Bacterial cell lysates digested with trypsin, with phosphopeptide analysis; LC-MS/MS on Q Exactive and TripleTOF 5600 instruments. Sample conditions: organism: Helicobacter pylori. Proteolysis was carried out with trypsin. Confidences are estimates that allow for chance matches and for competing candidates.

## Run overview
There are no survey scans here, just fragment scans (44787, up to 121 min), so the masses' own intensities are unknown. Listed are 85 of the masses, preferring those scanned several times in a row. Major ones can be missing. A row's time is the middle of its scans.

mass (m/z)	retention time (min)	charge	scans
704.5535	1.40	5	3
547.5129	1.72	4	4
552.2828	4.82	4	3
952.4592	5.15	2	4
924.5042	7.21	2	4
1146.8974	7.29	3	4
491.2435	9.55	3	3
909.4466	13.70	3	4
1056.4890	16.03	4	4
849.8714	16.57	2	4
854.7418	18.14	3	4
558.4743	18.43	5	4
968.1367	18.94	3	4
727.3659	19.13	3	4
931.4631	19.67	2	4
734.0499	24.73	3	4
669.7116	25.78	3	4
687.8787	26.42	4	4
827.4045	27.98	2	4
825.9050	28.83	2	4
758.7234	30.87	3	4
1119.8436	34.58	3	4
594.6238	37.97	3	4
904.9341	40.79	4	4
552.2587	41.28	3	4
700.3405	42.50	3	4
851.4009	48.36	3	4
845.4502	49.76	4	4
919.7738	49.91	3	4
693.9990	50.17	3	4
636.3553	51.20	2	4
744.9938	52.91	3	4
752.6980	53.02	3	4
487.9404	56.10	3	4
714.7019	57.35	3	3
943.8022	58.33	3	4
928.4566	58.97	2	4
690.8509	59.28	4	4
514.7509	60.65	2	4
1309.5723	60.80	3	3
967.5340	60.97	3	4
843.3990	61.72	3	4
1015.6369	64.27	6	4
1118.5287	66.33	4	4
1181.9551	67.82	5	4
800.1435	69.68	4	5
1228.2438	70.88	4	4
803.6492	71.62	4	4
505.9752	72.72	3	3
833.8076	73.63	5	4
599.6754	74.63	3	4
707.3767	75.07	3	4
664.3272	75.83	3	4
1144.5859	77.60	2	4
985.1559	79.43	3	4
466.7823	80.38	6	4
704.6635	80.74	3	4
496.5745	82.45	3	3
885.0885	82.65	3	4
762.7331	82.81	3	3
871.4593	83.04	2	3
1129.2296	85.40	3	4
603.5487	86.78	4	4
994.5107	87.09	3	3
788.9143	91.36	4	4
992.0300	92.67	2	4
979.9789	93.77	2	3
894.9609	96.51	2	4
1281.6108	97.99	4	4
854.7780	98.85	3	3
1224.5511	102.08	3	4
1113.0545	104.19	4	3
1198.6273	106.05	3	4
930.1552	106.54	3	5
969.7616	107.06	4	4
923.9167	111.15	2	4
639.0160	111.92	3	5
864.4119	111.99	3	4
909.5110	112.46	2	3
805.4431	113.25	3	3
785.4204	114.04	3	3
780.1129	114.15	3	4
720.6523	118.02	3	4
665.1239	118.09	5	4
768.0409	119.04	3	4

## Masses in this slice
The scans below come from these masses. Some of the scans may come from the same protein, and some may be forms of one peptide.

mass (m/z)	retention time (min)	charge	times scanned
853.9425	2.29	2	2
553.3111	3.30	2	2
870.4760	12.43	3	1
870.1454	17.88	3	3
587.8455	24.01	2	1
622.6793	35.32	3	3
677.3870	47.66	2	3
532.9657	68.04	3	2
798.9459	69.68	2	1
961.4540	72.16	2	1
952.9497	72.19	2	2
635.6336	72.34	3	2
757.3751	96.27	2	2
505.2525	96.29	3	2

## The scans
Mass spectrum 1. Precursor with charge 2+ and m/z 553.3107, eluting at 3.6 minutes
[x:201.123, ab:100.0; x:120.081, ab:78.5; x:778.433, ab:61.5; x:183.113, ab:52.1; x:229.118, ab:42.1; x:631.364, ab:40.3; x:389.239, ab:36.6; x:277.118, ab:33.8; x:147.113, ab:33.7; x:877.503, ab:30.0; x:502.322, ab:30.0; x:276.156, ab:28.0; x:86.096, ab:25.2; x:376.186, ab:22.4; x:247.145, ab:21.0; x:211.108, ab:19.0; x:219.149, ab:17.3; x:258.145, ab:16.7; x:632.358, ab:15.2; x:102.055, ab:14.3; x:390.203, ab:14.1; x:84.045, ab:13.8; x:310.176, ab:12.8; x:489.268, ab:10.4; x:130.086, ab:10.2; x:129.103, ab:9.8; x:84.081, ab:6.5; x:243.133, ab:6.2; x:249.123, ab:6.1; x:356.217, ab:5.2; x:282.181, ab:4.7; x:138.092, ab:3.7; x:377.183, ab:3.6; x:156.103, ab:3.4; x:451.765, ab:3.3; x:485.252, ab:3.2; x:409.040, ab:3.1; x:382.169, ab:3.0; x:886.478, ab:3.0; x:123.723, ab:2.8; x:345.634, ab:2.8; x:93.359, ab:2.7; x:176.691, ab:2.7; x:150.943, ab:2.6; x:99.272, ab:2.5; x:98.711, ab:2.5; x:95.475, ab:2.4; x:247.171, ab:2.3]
Proposed peptide: EVVFEILEK
Match probability: 99%
Peak annotations:
84.05  imm E-18
84.08  imm K-17
86.10  imm L/I
102.06  a1
120.08  imm F
129.10  y1-18
130.09  y1-17
147.11  y1
201.12  a2
211.11  b2-18
219.15  int VF-28
229.12  b2
243.13  int EI
247.15  int VF
249.12  int FE-28
258.15  y2-18
276.16  y2
277.12  int FE
310.18  b3-18
356.22  int EIL
376.19  int VFE
389.24  y3
390.20  int FEI
489.27  int VFEI
502.32  y4
631.36  y5
778.43  y6
877.50  y7

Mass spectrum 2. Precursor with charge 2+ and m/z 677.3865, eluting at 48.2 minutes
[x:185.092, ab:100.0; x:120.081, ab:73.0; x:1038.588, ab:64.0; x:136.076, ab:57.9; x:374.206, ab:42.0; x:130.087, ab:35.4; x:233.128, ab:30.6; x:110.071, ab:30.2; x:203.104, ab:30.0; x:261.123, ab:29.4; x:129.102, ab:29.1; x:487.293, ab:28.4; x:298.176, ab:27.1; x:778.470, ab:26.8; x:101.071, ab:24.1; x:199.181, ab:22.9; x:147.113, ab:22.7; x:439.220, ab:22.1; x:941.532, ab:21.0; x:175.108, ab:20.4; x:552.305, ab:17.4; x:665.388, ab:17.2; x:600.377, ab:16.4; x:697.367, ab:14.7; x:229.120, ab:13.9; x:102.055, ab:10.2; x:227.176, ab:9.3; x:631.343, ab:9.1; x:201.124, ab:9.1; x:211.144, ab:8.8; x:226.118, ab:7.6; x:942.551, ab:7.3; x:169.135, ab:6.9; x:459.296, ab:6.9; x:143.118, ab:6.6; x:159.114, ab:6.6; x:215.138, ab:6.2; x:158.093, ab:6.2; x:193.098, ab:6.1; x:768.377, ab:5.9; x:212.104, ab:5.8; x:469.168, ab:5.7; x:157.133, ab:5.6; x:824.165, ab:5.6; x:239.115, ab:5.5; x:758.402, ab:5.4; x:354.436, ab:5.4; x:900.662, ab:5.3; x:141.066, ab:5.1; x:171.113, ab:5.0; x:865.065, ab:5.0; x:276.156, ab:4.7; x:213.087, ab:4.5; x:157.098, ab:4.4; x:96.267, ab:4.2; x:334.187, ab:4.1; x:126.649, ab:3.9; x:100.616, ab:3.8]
Proposed peptide: TTLPYLLLYEK
Match probability: 99%
Peak annotations:
102.06  imm E
129.10  y1-18
130.09  y1-17
136.08  imm Y
147.11  y1
175.11  a2
185.09  b2-18
199.18  int LL-28
203.10  b2
211.14  int LP
215.14  int TL
227.18  int LL
233.13  int PY-28
261.12  int PY
276.16  y2
298.18  b3-18
374.21  int LPY
439.22  y3
487.29  int LPYL
552.31  y4
600.38  int PYLLL
665.39  y5
778.47  y6
941.53  y7
1038.59  y8

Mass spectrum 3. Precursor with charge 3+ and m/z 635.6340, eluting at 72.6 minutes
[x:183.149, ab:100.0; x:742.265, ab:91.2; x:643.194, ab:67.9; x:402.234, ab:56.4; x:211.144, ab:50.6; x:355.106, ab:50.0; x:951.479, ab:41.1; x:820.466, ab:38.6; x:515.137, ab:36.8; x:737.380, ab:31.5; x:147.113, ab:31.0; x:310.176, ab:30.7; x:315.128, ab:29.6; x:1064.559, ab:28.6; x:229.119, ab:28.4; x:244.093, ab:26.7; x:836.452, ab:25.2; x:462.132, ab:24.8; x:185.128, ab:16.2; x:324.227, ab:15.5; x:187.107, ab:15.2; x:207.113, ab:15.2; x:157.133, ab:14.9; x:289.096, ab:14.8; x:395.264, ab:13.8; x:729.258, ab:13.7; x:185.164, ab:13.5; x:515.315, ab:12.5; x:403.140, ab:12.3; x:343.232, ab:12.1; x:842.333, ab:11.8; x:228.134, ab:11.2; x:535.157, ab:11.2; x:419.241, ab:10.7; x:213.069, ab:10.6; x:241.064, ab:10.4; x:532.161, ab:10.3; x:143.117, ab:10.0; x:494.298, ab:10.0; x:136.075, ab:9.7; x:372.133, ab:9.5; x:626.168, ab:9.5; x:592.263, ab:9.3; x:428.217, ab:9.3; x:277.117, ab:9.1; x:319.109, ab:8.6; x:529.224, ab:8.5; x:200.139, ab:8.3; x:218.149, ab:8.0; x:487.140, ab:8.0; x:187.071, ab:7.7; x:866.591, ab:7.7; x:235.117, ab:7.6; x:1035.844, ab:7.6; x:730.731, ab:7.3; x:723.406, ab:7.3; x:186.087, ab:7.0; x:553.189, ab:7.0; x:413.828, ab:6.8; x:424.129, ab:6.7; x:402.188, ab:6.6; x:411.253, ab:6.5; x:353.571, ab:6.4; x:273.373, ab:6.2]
Proposed peptide: C[Pyro-carbamidomethyl]PNC[Carbamidomethyl]QVVIDVNEALYK
Match probability: 75%
Peak annotations:
136.08  imm Y
147.11  y1
213.07  a2
241.06  b2
310.18  y2
315.13  int NEA
355.11  b3
372.13  int PNC[Carbamidomethyl]
403.14  int NC[Carbamidomethyl]Q
428.22  int NEAL
487.14  a4
494.30  y4
515.14  b4
626.17  b5-17
643.19  b5
737.38  y6
742.27  b6
836.45  y7
951.48  y8
1064.56  y9

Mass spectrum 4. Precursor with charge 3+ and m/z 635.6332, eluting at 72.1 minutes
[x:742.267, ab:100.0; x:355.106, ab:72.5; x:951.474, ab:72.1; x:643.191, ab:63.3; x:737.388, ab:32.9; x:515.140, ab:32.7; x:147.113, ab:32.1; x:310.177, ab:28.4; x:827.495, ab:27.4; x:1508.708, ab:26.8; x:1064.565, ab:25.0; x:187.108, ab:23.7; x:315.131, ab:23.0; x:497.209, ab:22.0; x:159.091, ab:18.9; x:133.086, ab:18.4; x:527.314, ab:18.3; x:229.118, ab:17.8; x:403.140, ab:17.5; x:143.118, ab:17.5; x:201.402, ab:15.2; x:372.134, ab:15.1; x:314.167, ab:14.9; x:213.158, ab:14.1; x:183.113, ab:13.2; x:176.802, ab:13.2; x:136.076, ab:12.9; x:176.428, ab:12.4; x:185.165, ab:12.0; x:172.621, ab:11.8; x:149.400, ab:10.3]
Proposed peptide: C[Carbamidomethyl]PN[Ammonia-loss]C[Carbamidomethyl]QVVIDVNEALYK
Match probability: 50%
Also possible: C[Carbamidomethyl]PNC[Carbamidomethyl]Q[Ammonia-loss]VVIDVNEALYK (prob. 20%)
Peak annotations, assuming the first:
136.08  imm Y
147.11  y1
185.17  int VI-28
213.16  int VI
229.12  int ID
310.18  y2
315.13  int NEA
355.11  b3
515.14  b4
643.19  b5
737.39  y6
742.27  b6
951.47  y8
1064.57  y9

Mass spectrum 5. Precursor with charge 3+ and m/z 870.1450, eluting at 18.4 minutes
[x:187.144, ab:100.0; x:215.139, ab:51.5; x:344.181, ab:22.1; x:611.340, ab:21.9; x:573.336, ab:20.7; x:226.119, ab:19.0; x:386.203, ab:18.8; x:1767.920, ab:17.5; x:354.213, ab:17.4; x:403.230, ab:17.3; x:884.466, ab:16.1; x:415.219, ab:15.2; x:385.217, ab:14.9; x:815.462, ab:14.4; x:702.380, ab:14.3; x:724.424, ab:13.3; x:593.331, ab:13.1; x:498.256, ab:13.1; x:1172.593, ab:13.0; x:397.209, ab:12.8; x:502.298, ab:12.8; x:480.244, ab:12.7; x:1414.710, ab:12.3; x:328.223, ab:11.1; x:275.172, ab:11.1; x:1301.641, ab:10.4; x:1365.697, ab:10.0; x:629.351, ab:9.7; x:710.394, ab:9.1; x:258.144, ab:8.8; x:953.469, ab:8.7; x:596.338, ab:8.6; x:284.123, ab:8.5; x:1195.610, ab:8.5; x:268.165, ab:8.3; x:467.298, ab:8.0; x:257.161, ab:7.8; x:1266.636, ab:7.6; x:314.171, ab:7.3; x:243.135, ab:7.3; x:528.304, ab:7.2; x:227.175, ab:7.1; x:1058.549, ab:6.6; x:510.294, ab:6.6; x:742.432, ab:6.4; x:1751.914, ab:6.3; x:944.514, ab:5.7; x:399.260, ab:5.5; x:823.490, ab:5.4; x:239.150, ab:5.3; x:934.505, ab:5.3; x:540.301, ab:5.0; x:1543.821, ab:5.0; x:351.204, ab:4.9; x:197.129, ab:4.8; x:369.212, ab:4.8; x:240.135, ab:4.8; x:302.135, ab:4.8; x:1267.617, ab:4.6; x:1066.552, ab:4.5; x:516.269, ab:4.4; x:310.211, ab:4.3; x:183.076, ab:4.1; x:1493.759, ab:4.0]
Proposed peptide: TLEATLLVPQKLENNELEAVQQK
Match probability: 99%
Peak annotations:
187.14  a2
197.13  b2-18
215.14  b2
226.12  int PQ
227.18  int LL
243.14  int LE
257.16  y2-18
258.14  y2-17
275.17  y2
284.12  int EAT-18
302.14  int EAT
310.21  int LVP
314.17  int LEA
328.22  int TLL
344.18  b3
354.21  int PQK
385.22  y3-18
386.20  y3-17
397.21  b4-18
399.26  int ATLL
403.23  y3
415.22  b4
467.30  int PQKL
498.26  b5-18
502.30  y4
516.27  b5
573.34  y5
596.34  int PQKLE
611.34  b6-18
629.35  b6
702.38  y6
724.42  b7-18
742.43  b7
815.46  y7
823.49  b8-18
884.47  y15^2+
944.51  y8
1058.55  y9
1172.59  y10
1301.64  y11
1414.71  y12
1767.92  y15

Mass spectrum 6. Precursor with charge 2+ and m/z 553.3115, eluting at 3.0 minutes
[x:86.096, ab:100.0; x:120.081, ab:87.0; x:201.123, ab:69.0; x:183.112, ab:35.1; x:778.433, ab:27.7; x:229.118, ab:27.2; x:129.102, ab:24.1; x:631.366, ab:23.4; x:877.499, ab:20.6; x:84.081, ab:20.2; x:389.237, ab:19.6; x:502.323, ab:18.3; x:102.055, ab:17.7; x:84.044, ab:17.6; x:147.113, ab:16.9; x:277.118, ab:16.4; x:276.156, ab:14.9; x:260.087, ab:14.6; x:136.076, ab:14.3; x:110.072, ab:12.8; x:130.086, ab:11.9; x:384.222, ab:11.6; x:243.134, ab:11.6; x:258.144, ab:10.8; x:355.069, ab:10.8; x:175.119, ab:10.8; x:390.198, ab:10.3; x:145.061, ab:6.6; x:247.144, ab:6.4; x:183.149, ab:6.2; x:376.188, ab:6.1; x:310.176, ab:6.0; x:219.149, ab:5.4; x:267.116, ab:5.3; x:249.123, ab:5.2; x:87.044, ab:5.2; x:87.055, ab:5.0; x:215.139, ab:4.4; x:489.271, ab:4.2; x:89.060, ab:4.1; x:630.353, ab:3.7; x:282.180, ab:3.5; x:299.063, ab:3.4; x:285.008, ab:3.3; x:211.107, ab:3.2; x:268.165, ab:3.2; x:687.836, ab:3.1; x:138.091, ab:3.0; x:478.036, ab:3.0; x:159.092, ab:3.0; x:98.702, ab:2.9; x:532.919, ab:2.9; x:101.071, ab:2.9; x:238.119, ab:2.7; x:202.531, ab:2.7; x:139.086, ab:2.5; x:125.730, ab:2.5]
The same precursor as scan 1. The peaks in common include that scan's b2, y1, y2, y3, y4, y5, y6 and y7.
Proposed peptide: EVVFEILEK
Match probability: 99%
Peak annotations:
84.04  imm E-18
84.08  imm K-17
86.10  imm L/I
102.06  a1
120.08  imm F
129.10  y1-18
130.09  y1-17
147.11  y1
201.12  a2
211.11  b2-18
215.14  int EI-28
219.15  int VF-28
229.12  b2
243.13  int EI
247.14  int VF
249.12  int FE-28
258.14  y2-18
276.16  y2
277.12  int FE
310.18  b3-18
376.19  int VFE
389.24  y3
489.27  int VFEI
502.32  y4
631.37  y5
778.43  y6
877.50  y7

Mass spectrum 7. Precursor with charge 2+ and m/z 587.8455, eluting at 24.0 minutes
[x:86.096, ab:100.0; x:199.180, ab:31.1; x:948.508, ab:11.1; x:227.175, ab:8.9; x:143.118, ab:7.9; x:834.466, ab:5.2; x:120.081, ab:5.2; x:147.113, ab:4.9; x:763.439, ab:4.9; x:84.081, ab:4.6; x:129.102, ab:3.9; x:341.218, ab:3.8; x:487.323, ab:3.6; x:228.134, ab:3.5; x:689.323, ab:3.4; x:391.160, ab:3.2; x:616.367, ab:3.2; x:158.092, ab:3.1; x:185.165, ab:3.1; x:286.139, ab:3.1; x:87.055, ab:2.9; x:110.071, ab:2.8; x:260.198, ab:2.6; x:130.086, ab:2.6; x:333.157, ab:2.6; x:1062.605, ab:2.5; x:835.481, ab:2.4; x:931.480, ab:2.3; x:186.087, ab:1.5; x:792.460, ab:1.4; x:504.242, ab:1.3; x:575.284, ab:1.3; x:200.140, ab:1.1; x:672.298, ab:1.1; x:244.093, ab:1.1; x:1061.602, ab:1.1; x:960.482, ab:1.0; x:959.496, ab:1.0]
Proposed peptide: ILNAFENLIK
Match probability: 99%
Peak annotations:
84.08  imm K-17
86.10  imm L/I
87.06  imm N
120.08  imm F
129.10  y1-18
130.09  y1-17
147.11  y1
158.09  int NA-28
186.09  int NA
199.18  a2
200.14  int LN-28
227.18  b2
228.13  int LN
244.09  int EN
260.20  y2
333.16  int NAF
341.22  b3
391.16  int FEN
487.32  y4
504.24  int FENL
616.37  y5
763.44  y6
834.47  y7
931.48  y8-17
948.51  y8
1061.60  y9

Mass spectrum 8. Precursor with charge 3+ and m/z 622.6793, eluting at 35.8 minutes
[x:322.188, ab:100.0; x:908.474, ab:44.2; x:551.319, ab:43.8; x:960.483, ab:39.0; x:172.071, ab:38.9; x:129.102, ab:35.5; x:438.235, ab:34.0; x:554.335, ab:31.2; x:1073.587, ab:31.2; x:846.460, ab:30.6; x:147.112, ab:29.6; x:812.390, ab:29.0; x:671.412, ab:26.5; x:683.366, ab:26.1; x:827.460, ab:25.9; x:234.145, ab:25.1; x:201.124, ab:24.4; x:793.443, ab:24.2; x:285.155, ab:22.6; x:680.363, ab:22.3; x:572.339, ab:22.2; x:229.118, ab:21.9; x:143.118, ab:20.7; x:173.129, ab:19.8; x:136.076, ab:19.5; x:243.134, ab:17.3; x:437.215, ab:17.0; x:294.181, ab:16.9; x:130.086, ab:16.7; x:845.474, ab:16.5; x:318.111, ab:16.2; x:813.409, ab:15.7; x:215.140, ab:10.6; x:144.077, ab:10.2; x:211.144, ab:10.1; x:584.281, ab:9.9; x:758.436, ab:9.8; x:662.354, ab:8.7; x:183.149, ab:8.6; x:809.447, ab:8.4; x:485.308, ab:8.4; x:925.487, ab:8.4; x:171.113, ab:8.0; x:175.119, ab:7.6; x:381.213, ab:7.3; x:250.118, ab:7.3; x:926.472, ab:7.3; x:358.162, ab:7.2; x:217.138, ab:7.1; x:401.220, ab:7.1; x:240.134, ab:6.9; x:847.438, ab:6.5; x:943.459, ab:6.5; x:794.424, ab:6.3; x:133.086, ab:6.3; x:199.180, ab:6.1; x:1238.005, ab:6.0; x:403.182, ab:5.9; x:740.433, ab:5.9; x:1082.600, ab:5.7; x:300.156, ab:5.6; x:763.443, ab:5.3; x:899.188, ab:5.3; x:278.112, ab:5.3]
Proposed peptide: KGVSLSVSSLDLEIGFSK
Match probability: 99%
Peak annotations:
129.10  y1-18
130.09  y1-17
147.11  y1
234.15  y2
300.16  int EIG
358.16  int DLE
381.21  y3
403.18  int SSLD
438.24  y4
485.31  b5
551.32  y5
554.34  b6-18
572.34  b6
662.35  y6-18
671.41  b7
680.36  y6
740.43  b8-18
758.44  b8
793.44  y7
827.46  b9-18
845.47  b9
908.47  y8
1073.59  b11

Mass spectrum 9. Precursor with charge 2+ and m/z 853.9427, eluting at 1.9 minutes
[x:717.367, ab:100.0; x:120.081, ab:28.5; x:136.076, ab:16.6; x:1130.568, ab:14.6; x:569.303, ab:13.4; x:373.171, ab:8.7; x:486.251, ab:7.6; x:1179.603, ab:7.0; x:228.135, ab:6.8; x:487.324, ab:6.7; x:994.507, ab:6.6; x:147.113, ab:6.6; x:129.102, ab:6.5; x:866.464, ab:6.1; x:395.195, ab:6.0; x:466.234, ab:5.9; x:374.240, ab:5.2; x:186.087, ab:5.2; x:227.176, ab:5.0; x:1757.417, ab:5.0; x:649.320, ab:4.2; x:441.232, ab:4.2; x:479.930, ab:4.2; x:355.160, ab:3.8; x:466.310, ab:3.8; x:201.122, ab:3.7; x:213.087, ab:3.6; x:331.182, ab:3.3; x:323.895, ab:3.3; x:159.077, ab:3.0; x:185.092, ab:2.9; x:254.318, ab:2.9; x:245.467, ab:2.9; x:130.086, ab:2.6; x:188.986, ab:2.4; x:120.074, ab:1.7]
Proposed peptide: ISGDILYLDPPYNAR
Match probability: 90%
Peak annotations:
136.08  imm Y
185.09  int DP-28
186.09  int NA
201.12  b2
213.09  int DP
227.18  int IL
355.16  b4-18
373.17  b4
486.25  b5
717.37  y6

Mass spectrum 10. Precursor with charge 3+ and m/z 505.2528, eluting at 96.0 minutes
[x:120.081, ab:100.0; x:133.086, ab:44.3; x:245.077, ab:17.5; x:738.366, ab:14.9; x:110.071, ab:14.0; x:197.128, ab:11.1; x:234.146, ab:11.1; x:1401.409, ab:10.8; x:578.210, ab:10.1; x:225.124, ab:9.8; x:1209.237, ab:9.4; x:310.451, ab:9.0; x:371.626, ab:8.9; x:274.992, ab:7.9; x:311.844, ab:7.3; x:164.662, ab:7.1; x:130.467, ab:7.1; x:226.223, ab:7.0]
Proposed peptide: EIESGFIDELFSK
Match probability: 60%
Peak annotations:
120.08  imm F
225.12  b2-18
234.15  y2
245.08  int DE
738.37  y6

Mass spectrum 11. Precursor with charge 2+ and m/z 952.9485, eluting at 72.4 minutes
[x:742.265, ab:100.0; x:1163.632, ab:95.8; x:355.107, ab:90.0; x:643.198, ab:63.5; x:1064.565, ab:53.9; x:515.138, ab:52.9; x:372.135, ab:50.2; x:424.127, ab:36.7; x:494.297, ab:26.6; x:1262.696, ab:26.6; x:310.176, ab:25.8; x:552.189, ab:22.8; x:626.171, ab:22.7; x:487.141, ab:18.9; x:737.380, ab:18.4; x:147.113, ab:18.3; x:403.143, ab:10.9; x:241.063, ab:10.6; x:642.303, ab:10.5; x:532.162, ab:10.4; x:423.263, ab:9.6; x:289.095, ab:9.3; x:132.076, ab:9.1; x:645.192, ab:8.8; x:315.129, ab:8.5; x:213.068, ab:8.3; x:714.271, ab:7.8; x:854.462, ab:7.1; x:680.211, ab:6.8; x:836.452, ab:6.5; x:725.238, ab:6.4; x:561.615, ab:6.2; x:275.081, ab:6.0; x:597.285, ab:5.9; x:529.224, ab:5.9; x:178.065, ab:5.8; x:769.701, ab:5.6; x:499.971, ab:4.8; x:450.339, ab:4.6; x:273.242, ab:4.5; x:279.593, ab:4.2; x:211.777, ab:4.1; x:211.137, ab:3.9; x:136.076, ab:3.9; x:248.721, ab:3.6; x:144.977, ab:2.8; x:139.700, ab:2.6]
Proposed peptide: C[Pyro-carbamidomethyl]PNC[Carbamidomethyl]QVVIDVNEALYK
Match probability: 75%
Peak annotations:
136.08  imm Y
147.11  y1
213.07  a2
241.06  b2
275.08  int NC[Carbamidomethyl]
289.10  int C[Carbamidomethyl]Q
310.18  y2
315.13  int NEA
355.11  b3
372.14  int PNC[Carbamidomethyl]
423.26  y3
487.14  a4
494.30  y4
515.14  b4
626.17  b5-17
643.20  b5
714.27  a6
725.24  b6-17
737.38  y6
742.27  b6
836.45  y7
1064.57  y9
1163.63  y10
1262.70  y11

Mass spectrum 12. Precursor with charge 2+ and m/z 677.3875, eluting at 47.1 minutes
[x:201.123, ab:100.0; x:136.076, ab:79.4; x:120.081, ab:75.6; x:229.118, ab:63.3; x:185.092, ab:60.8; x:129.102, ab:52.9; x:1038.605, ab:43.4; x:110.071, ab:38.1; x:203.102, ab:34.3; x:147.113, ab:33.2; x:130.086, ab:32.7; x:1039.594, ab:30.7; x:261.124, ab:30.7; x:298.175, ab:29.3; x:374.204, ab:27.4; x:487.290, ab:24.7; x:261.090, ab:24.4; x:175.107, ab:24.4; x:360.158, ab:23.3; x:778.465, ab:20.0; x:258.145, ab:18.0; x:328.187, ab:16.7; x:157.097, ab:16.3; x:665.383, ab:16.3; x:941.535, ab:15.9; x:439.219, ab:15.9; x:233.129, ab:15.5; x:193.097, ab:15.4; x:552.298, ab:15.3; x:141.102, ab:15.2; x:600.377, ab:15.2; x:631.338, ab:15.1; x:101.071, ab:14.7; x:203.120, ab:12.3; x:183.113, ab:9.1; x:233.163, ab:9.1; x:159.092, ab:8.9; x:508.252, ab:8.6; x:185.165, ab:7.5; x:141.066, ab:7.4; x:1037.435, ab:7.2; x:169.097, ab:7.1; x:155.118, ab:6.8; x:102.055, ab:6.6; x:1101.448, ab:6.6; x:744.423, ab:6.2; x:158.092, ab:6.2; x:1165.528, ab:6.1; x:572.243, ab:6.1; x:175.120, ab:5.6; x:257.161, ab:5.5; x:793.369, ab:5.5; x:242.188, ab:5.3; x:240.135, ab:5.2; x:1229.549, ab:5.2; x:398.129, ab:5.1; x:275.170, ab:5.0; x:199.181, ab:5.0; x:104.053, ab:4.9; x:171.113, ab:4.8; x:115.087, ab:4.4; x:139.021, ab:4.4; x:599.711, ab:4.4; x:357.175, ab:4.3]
Same precursor as scan 2. The peaks in common include that scan's b2, y1, y3, y4, y5, y6, y7 and y8.
Proposed peptide: TTLPYLLLYEK
Match probability: 99%
Peak annotations:
102.06  imm E
129.10  y1-18
130.09  y1-17
136.08  imm Y
147.11  y1
175.11  a2
185.09  b2-18
203.10  b2
258.15  y2-18
298.18  b3-18
374.20  int LPY
439.22  y3
487.29  int LPYL
552.30  y4
600.38  int PYLLL
665.38  y5
778.47  y6
941.54  y7
1038.61  y8

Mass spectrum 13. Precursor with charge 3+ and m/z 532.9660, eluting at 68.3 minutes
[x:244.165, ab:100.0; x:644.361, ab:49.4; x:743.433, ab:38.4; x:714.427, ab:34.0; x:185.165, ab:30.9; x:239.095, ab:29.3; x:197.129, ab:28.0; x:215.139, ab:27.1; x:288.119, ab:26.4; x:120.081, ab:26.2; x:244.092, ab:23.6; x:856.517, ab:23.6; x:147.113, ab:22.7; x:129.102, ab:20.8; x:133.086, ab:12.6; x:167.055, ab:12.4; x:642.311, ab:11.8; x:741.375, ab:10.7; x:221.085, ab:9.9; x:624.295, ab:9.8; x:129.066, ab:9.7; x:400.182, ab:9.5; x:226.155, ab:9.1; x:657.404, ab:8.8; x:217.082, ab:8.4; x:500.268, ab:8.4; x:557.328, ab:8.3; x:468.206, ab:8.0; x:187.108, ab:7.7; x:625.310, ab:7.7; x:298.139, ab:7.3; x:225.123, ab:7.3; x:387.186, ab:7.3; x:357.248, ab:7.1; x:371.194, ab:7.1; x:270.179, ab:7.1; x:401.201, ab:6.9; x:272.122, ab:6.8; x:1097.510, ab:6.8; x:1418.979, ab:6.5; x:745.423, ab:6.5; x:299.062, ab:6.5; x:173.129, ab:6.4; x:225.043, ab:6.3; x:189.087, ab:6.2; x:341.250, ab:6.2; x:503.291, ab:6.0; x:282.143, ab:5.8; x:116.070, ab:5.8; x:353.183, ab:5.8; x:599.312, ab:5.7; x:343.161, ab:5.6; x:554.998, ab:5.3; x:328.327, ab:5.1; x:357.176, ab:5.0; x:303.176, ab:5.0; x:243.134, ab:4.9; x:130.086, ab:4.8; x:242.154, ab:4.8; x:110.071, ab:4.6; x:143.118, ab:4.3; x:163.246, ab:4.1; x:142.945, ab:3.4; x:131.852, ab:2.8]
Proposed peptide: EIGADVGVIVSEALPK
Match probability: 99%
Peak annotations:
129.07  int GA
129.10  y1-18
130.09  y1-17
147.11  y1
187.11  int VS
189.09  int SE-28
215.14  a2
217.08  int SE
225.12  b2-18
226.16  y2-18
243.13  b2
244.09  int GAD
244.17  y2
270.18  int GVI
272.12  int DVG
282.14  b3-18
288.12  int SEA
343.16  int GADV
353.18  b4-18
357.18  int IGAD
357.25  y3
371.19  b4
387.19  int VSEA
401.20  int SEAL
468.21  b5-18
557.33  y5
624.30  b7-18
642.31  b7
644.36  y6
741.38  b8
743.43  y7
856.52  y8

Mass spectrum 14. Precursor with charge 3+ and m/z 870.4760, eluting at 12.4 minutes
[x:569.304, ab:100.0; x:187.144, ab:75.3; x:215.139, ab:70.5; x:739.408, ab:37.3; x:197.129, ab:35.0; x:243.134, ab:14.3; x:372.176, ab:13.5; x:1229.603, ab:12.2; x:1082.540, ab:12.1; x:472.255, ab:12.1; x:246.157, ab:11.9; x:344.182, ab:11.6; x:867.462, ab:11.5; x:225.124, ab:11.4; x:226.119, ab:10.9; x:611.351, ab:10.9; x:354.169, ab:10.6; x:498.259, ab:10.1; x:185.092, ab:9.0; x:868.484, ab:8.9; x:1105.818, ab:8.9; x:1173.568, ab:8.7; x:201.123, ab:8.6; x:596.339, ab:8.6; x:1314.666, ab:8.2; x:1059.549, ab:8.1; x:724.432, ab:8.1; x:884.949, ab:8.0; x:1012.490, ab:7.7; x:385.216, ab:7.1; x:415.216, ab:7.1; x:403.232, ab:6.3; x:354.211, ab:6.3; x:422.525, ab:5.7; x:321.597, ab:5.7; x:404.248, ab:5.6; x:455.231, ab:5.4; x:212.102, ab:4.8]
Proposed peptide: TLEATLLVPEKLENNELEAVQQK
Match probability: 35%
Also possible: TLEATLLVPQKLENN[Deamidated]ELEAVQQK (prob. 5%); TLEATLLVPQKLEN[Deamidated]NELEAVQQK (prob. 5%); TLEATLLAPEKLENNELEAVRQK (prob. 5%)
Peak annotations, assuming the first:
187.14  a2
197.13  b2-18
215.14  b2
344.18  b3
372.18  int ELE
403.23  y3
415.22  b4
498.26  b5-18
611.35  b6-18
724.43  b7-18
884.95  y15^2+

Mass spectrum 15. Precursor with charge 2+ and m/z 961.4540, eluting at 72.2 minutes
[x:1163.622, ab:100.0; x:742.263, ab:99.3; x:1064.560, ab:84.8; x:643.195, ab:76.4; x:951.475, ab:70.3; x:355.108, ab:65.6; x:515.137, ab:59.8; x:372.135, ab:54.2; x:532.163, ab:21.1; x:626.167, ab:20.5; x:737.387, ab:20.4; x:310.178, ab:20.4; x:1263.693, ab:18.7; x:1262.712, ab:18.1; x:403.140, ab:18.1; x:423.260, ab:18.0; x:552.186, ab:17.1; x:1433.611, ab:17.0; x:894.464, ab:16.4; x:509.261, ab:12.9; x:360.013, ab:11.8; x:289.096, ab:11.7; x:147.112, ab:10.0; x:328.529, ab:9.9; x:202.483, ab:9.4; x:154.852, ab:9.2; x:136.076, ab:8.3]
Proposed peptide: C[Carbamidomethyl]PNC[Carbamidomethyl]QVVIDVNEALYK
Match probability: 90%
Peak annotations:
136.08  imm Y
147.11  y1
289.10  int C[Carbamidomethyl]Q
310.18  y2
355.11  b3-17
372.14  b3
403.14  int NC[Carbamidomethyl]Q
423.26  y3
515.14  b4-17
532.16  b4
643.20  b5-17
737.39  y6
742.26  b6-17
951.48  y8
1064.56  y9
1163.62  y10
1262.71  y11

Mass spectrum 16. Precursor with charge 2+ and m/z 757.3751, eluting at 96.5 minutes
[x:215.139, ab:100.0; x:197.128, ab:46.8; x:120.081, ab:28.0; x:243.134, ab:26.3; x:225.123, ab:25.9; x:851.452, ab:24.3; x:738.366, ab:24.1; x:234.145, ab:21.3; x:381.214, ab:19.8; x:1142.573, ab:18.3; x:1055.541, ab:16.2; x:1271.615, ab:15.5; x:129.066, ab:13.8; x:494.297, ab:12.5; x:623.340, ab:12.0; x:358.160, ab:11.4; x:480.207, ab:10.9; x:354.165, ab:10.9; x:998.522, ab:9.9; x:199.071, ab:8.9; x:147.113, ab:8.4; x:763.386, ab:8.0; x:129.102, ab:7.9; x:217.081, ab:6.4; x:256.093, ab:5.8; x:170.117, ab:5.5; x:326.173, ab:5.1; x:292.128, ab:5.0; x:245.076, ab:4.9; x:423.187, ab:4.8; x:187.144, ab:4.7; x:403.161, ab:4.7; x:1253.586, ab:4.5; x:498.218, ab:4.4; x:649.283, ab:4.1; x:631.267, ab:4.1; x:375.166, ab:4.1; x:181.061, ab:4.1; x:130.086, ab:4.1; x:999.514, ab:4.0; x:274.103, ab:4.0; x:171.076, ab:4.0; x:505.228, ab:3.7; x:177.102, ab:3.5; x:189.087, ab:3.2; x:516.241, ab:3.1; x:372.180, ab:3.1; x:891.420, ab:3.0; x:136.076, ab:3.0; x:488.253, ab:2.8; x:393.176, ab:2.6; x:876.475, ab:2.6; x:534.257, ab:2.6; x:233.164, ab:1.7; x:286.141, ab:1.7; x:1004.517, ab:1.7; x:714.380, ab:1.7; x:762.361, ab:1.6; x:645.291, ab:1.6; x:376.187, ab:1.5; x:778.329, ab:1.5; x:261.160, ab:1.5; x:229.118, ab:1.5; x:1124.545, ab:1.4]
Proposed peptide: EIESGFIDELFSK
Match probability: 99%
Peak annotations:
120.08  imm F
129.10  y1-18
130.09  y1-17
147.11  y1
189.09  int ES-28
199.07  int ES-18
215.14  a2
217.08  int ES
225.12  b2-18
229.12  int ID
233.16  int FI-28
234.15  y2
243.13  b2
245.08  int DE
256.09  int ESG-18
261.16  int FI
274.10  int ESG
292.13  int SGF
354.17  b3-18
358.16  int IDE
372.18  b3
376.19  int FID
381.21  y3
494.30  y4
498.22  b5-18
505.23  int FIDE
623.34  y5
645.29  b6-18
738.37  y6
851.45  y7
998.52  y8
1055.54  y9
1142.57  y10
1271.62  y11

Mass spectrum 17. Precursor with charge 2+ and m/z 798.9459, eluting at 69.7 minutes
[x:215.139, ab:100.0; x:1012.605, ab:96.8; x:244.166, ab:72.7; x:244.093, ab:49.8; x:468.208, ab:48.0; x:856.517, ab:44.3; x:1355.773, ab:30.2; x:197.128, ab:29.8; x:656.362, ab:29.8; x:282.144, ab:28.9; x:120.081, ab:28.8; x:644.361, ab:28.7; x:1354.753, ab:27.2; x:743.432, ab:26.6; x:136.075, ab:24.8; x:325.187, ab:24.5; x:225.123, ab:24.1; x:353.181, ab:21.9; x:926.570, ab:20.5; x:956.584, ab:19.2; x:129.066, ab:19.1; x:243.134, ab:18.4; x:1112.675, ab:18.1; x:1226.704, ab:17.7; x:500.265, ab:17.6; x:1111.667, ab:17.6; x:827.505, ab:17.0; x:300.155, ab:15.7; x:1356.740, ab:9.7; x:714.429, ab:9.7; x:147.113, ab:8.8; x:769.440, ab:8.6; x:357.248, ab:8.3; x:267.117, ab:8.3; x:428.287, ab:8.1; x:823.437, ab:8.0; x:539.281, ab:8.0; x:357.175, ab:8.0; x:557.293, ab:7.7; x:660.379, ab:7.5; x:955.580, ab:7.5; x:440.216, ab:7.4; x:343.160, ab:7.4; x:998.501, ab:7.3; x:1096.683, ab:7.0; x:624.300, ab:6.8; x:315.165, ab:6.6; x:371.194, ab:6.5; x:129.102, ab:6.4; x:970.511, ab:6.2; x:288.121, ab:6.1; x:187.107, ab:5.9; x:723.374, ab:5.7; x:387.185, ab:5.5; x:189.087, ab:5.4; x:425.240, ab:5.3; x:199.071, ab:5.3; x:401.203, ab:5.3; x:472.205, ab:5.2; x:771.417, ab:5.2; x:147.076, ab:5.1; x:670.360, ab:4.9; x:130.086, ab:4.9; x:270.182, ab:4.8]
Same neutral mass as scan 13, at another charge. Recurring here: that scan's b2, b4, y1, y2, y3, y6, y7 and y8.
Proposed peptide: EIGADVGVIVSEALPK
Match probability: 99%
Peak annotations:
129.07  int GA
129.10  y1-18
130.09  y1-17
147.11  y1
187.11  int VS
215.14  a2
225.12  b2-18
243.13  b2
244.09  int GAD
244.17  y2
270.18  int GVI
282.14  b3-18
288.12  int SEA
300.16  b3
343.16  int GADV
353.18  b4-18
357.18  int IGAD
357.25  y3
371.19  b4
387.19  int VSEA
401.20  int SEAL
428.29  y4
468.21  b5-18
624.30  b7-18
644.36  y6
723.37  b8-18
743.43  y7
856.52  y8
955.58  y9
1012.61  y10
1111.67  y11
1112.68  y11 M+1
1226.70  y12
1354.75  y14

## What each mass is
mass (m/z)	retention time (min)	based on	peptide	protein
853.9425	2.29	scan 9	ISGDILYLDPPYNAR	nlaIIIM
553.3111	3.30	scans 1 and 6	EVVFEILEK	ATP F0F1 synthase subunit delta (A0A2A6U788)
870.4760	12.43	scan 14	TLEATLLVPEKLENNELEAVQQK (only a guess)	-
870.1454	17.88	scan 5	TLEATLLVPQKLENNELEAVQQK	ATP F0F1 synthase subunit delta (A0A2A6U788)
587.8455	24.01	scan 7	ILNAFENLIK	nlaIIIM
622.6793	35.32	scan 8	KGVSLSVSSLDLEIGFSK	ATP F0F1 synthase subunit delta (A0A2A6U788)
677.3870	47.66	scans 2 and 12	TTLPYLLLYEK	Polyprenyl synthetase family protein (A0AAW9KD03)
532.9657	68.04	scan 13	EIGADVGVIVSEALPK	DUF2130 domain-containing protein (A0A7K1P1I7)
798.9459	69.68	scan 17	EIGADVGVIVSEALPK	DUF2130 domain-containing protein (A0A7K1P1I7)
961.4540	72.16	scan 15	C[Carbamidomethyl]PNC[Carbamidomethyl]QVVIDVNEALYK	DUF2130 domain-containing protein (A0A7K1P1I7)
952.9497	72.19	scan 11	C[Pyro-carbamidomethyl]PNC[Carbamidomethyl]QVVIDVNEALYK (uncertain)	DUF2130 domain-containing protein (A0A7K1P1I7), if the peptide is right
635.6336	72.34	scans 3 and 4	C[Pyro-carbamidomethyl]PNC[Carbamidomethyl]QVVIDVNEALYK (uncertain)	DUF2130 domain-containing protein (A0A7K1P1I7), if the peptide is right
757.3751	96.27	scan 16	EIESGFIDELFSK	Polyprenyl synthetase family protein (A0AAW9KD03)
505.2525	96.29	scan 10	EIESGFIDELFSK (uncertain)	Polyprenyl synthetase family protein (A0AAW9KD03), if the peptide is right

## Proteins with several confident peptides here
- Scans 1, 5, 6 and 8: 3 peptides of ATP F0F1 synthase subunit delta (BB406_07510, A0A2A6U788). These scans cover residues 59-67, 107-129 and 148-165 of its 180 residues.
- Scans 2, 12 and 16: 2 peptides of Polyprenyl synthetase family protein (RGC63_03610, A0AAW9KD03). These scans cover residues 19-31 and 225-235 of its 307 residues. Scan 10 may belong here too.
- Scans 7 and 9: 2 peptides of site-specific DNA-methyltransferase (adenine-specific) (nlaIIIM, A0A377RZ81). These scans cover residues 226-240 and 280-289 of its 353 residues.
- Scans 13, 15 and 17: 2 peptides of DUF2130 domain-containing protein (F7218_06250, A0A7K1P1I7). These scans cover residues 11-26 and 284-299 of its 433 residues. Scans 3, 4 and 11 may belong here too.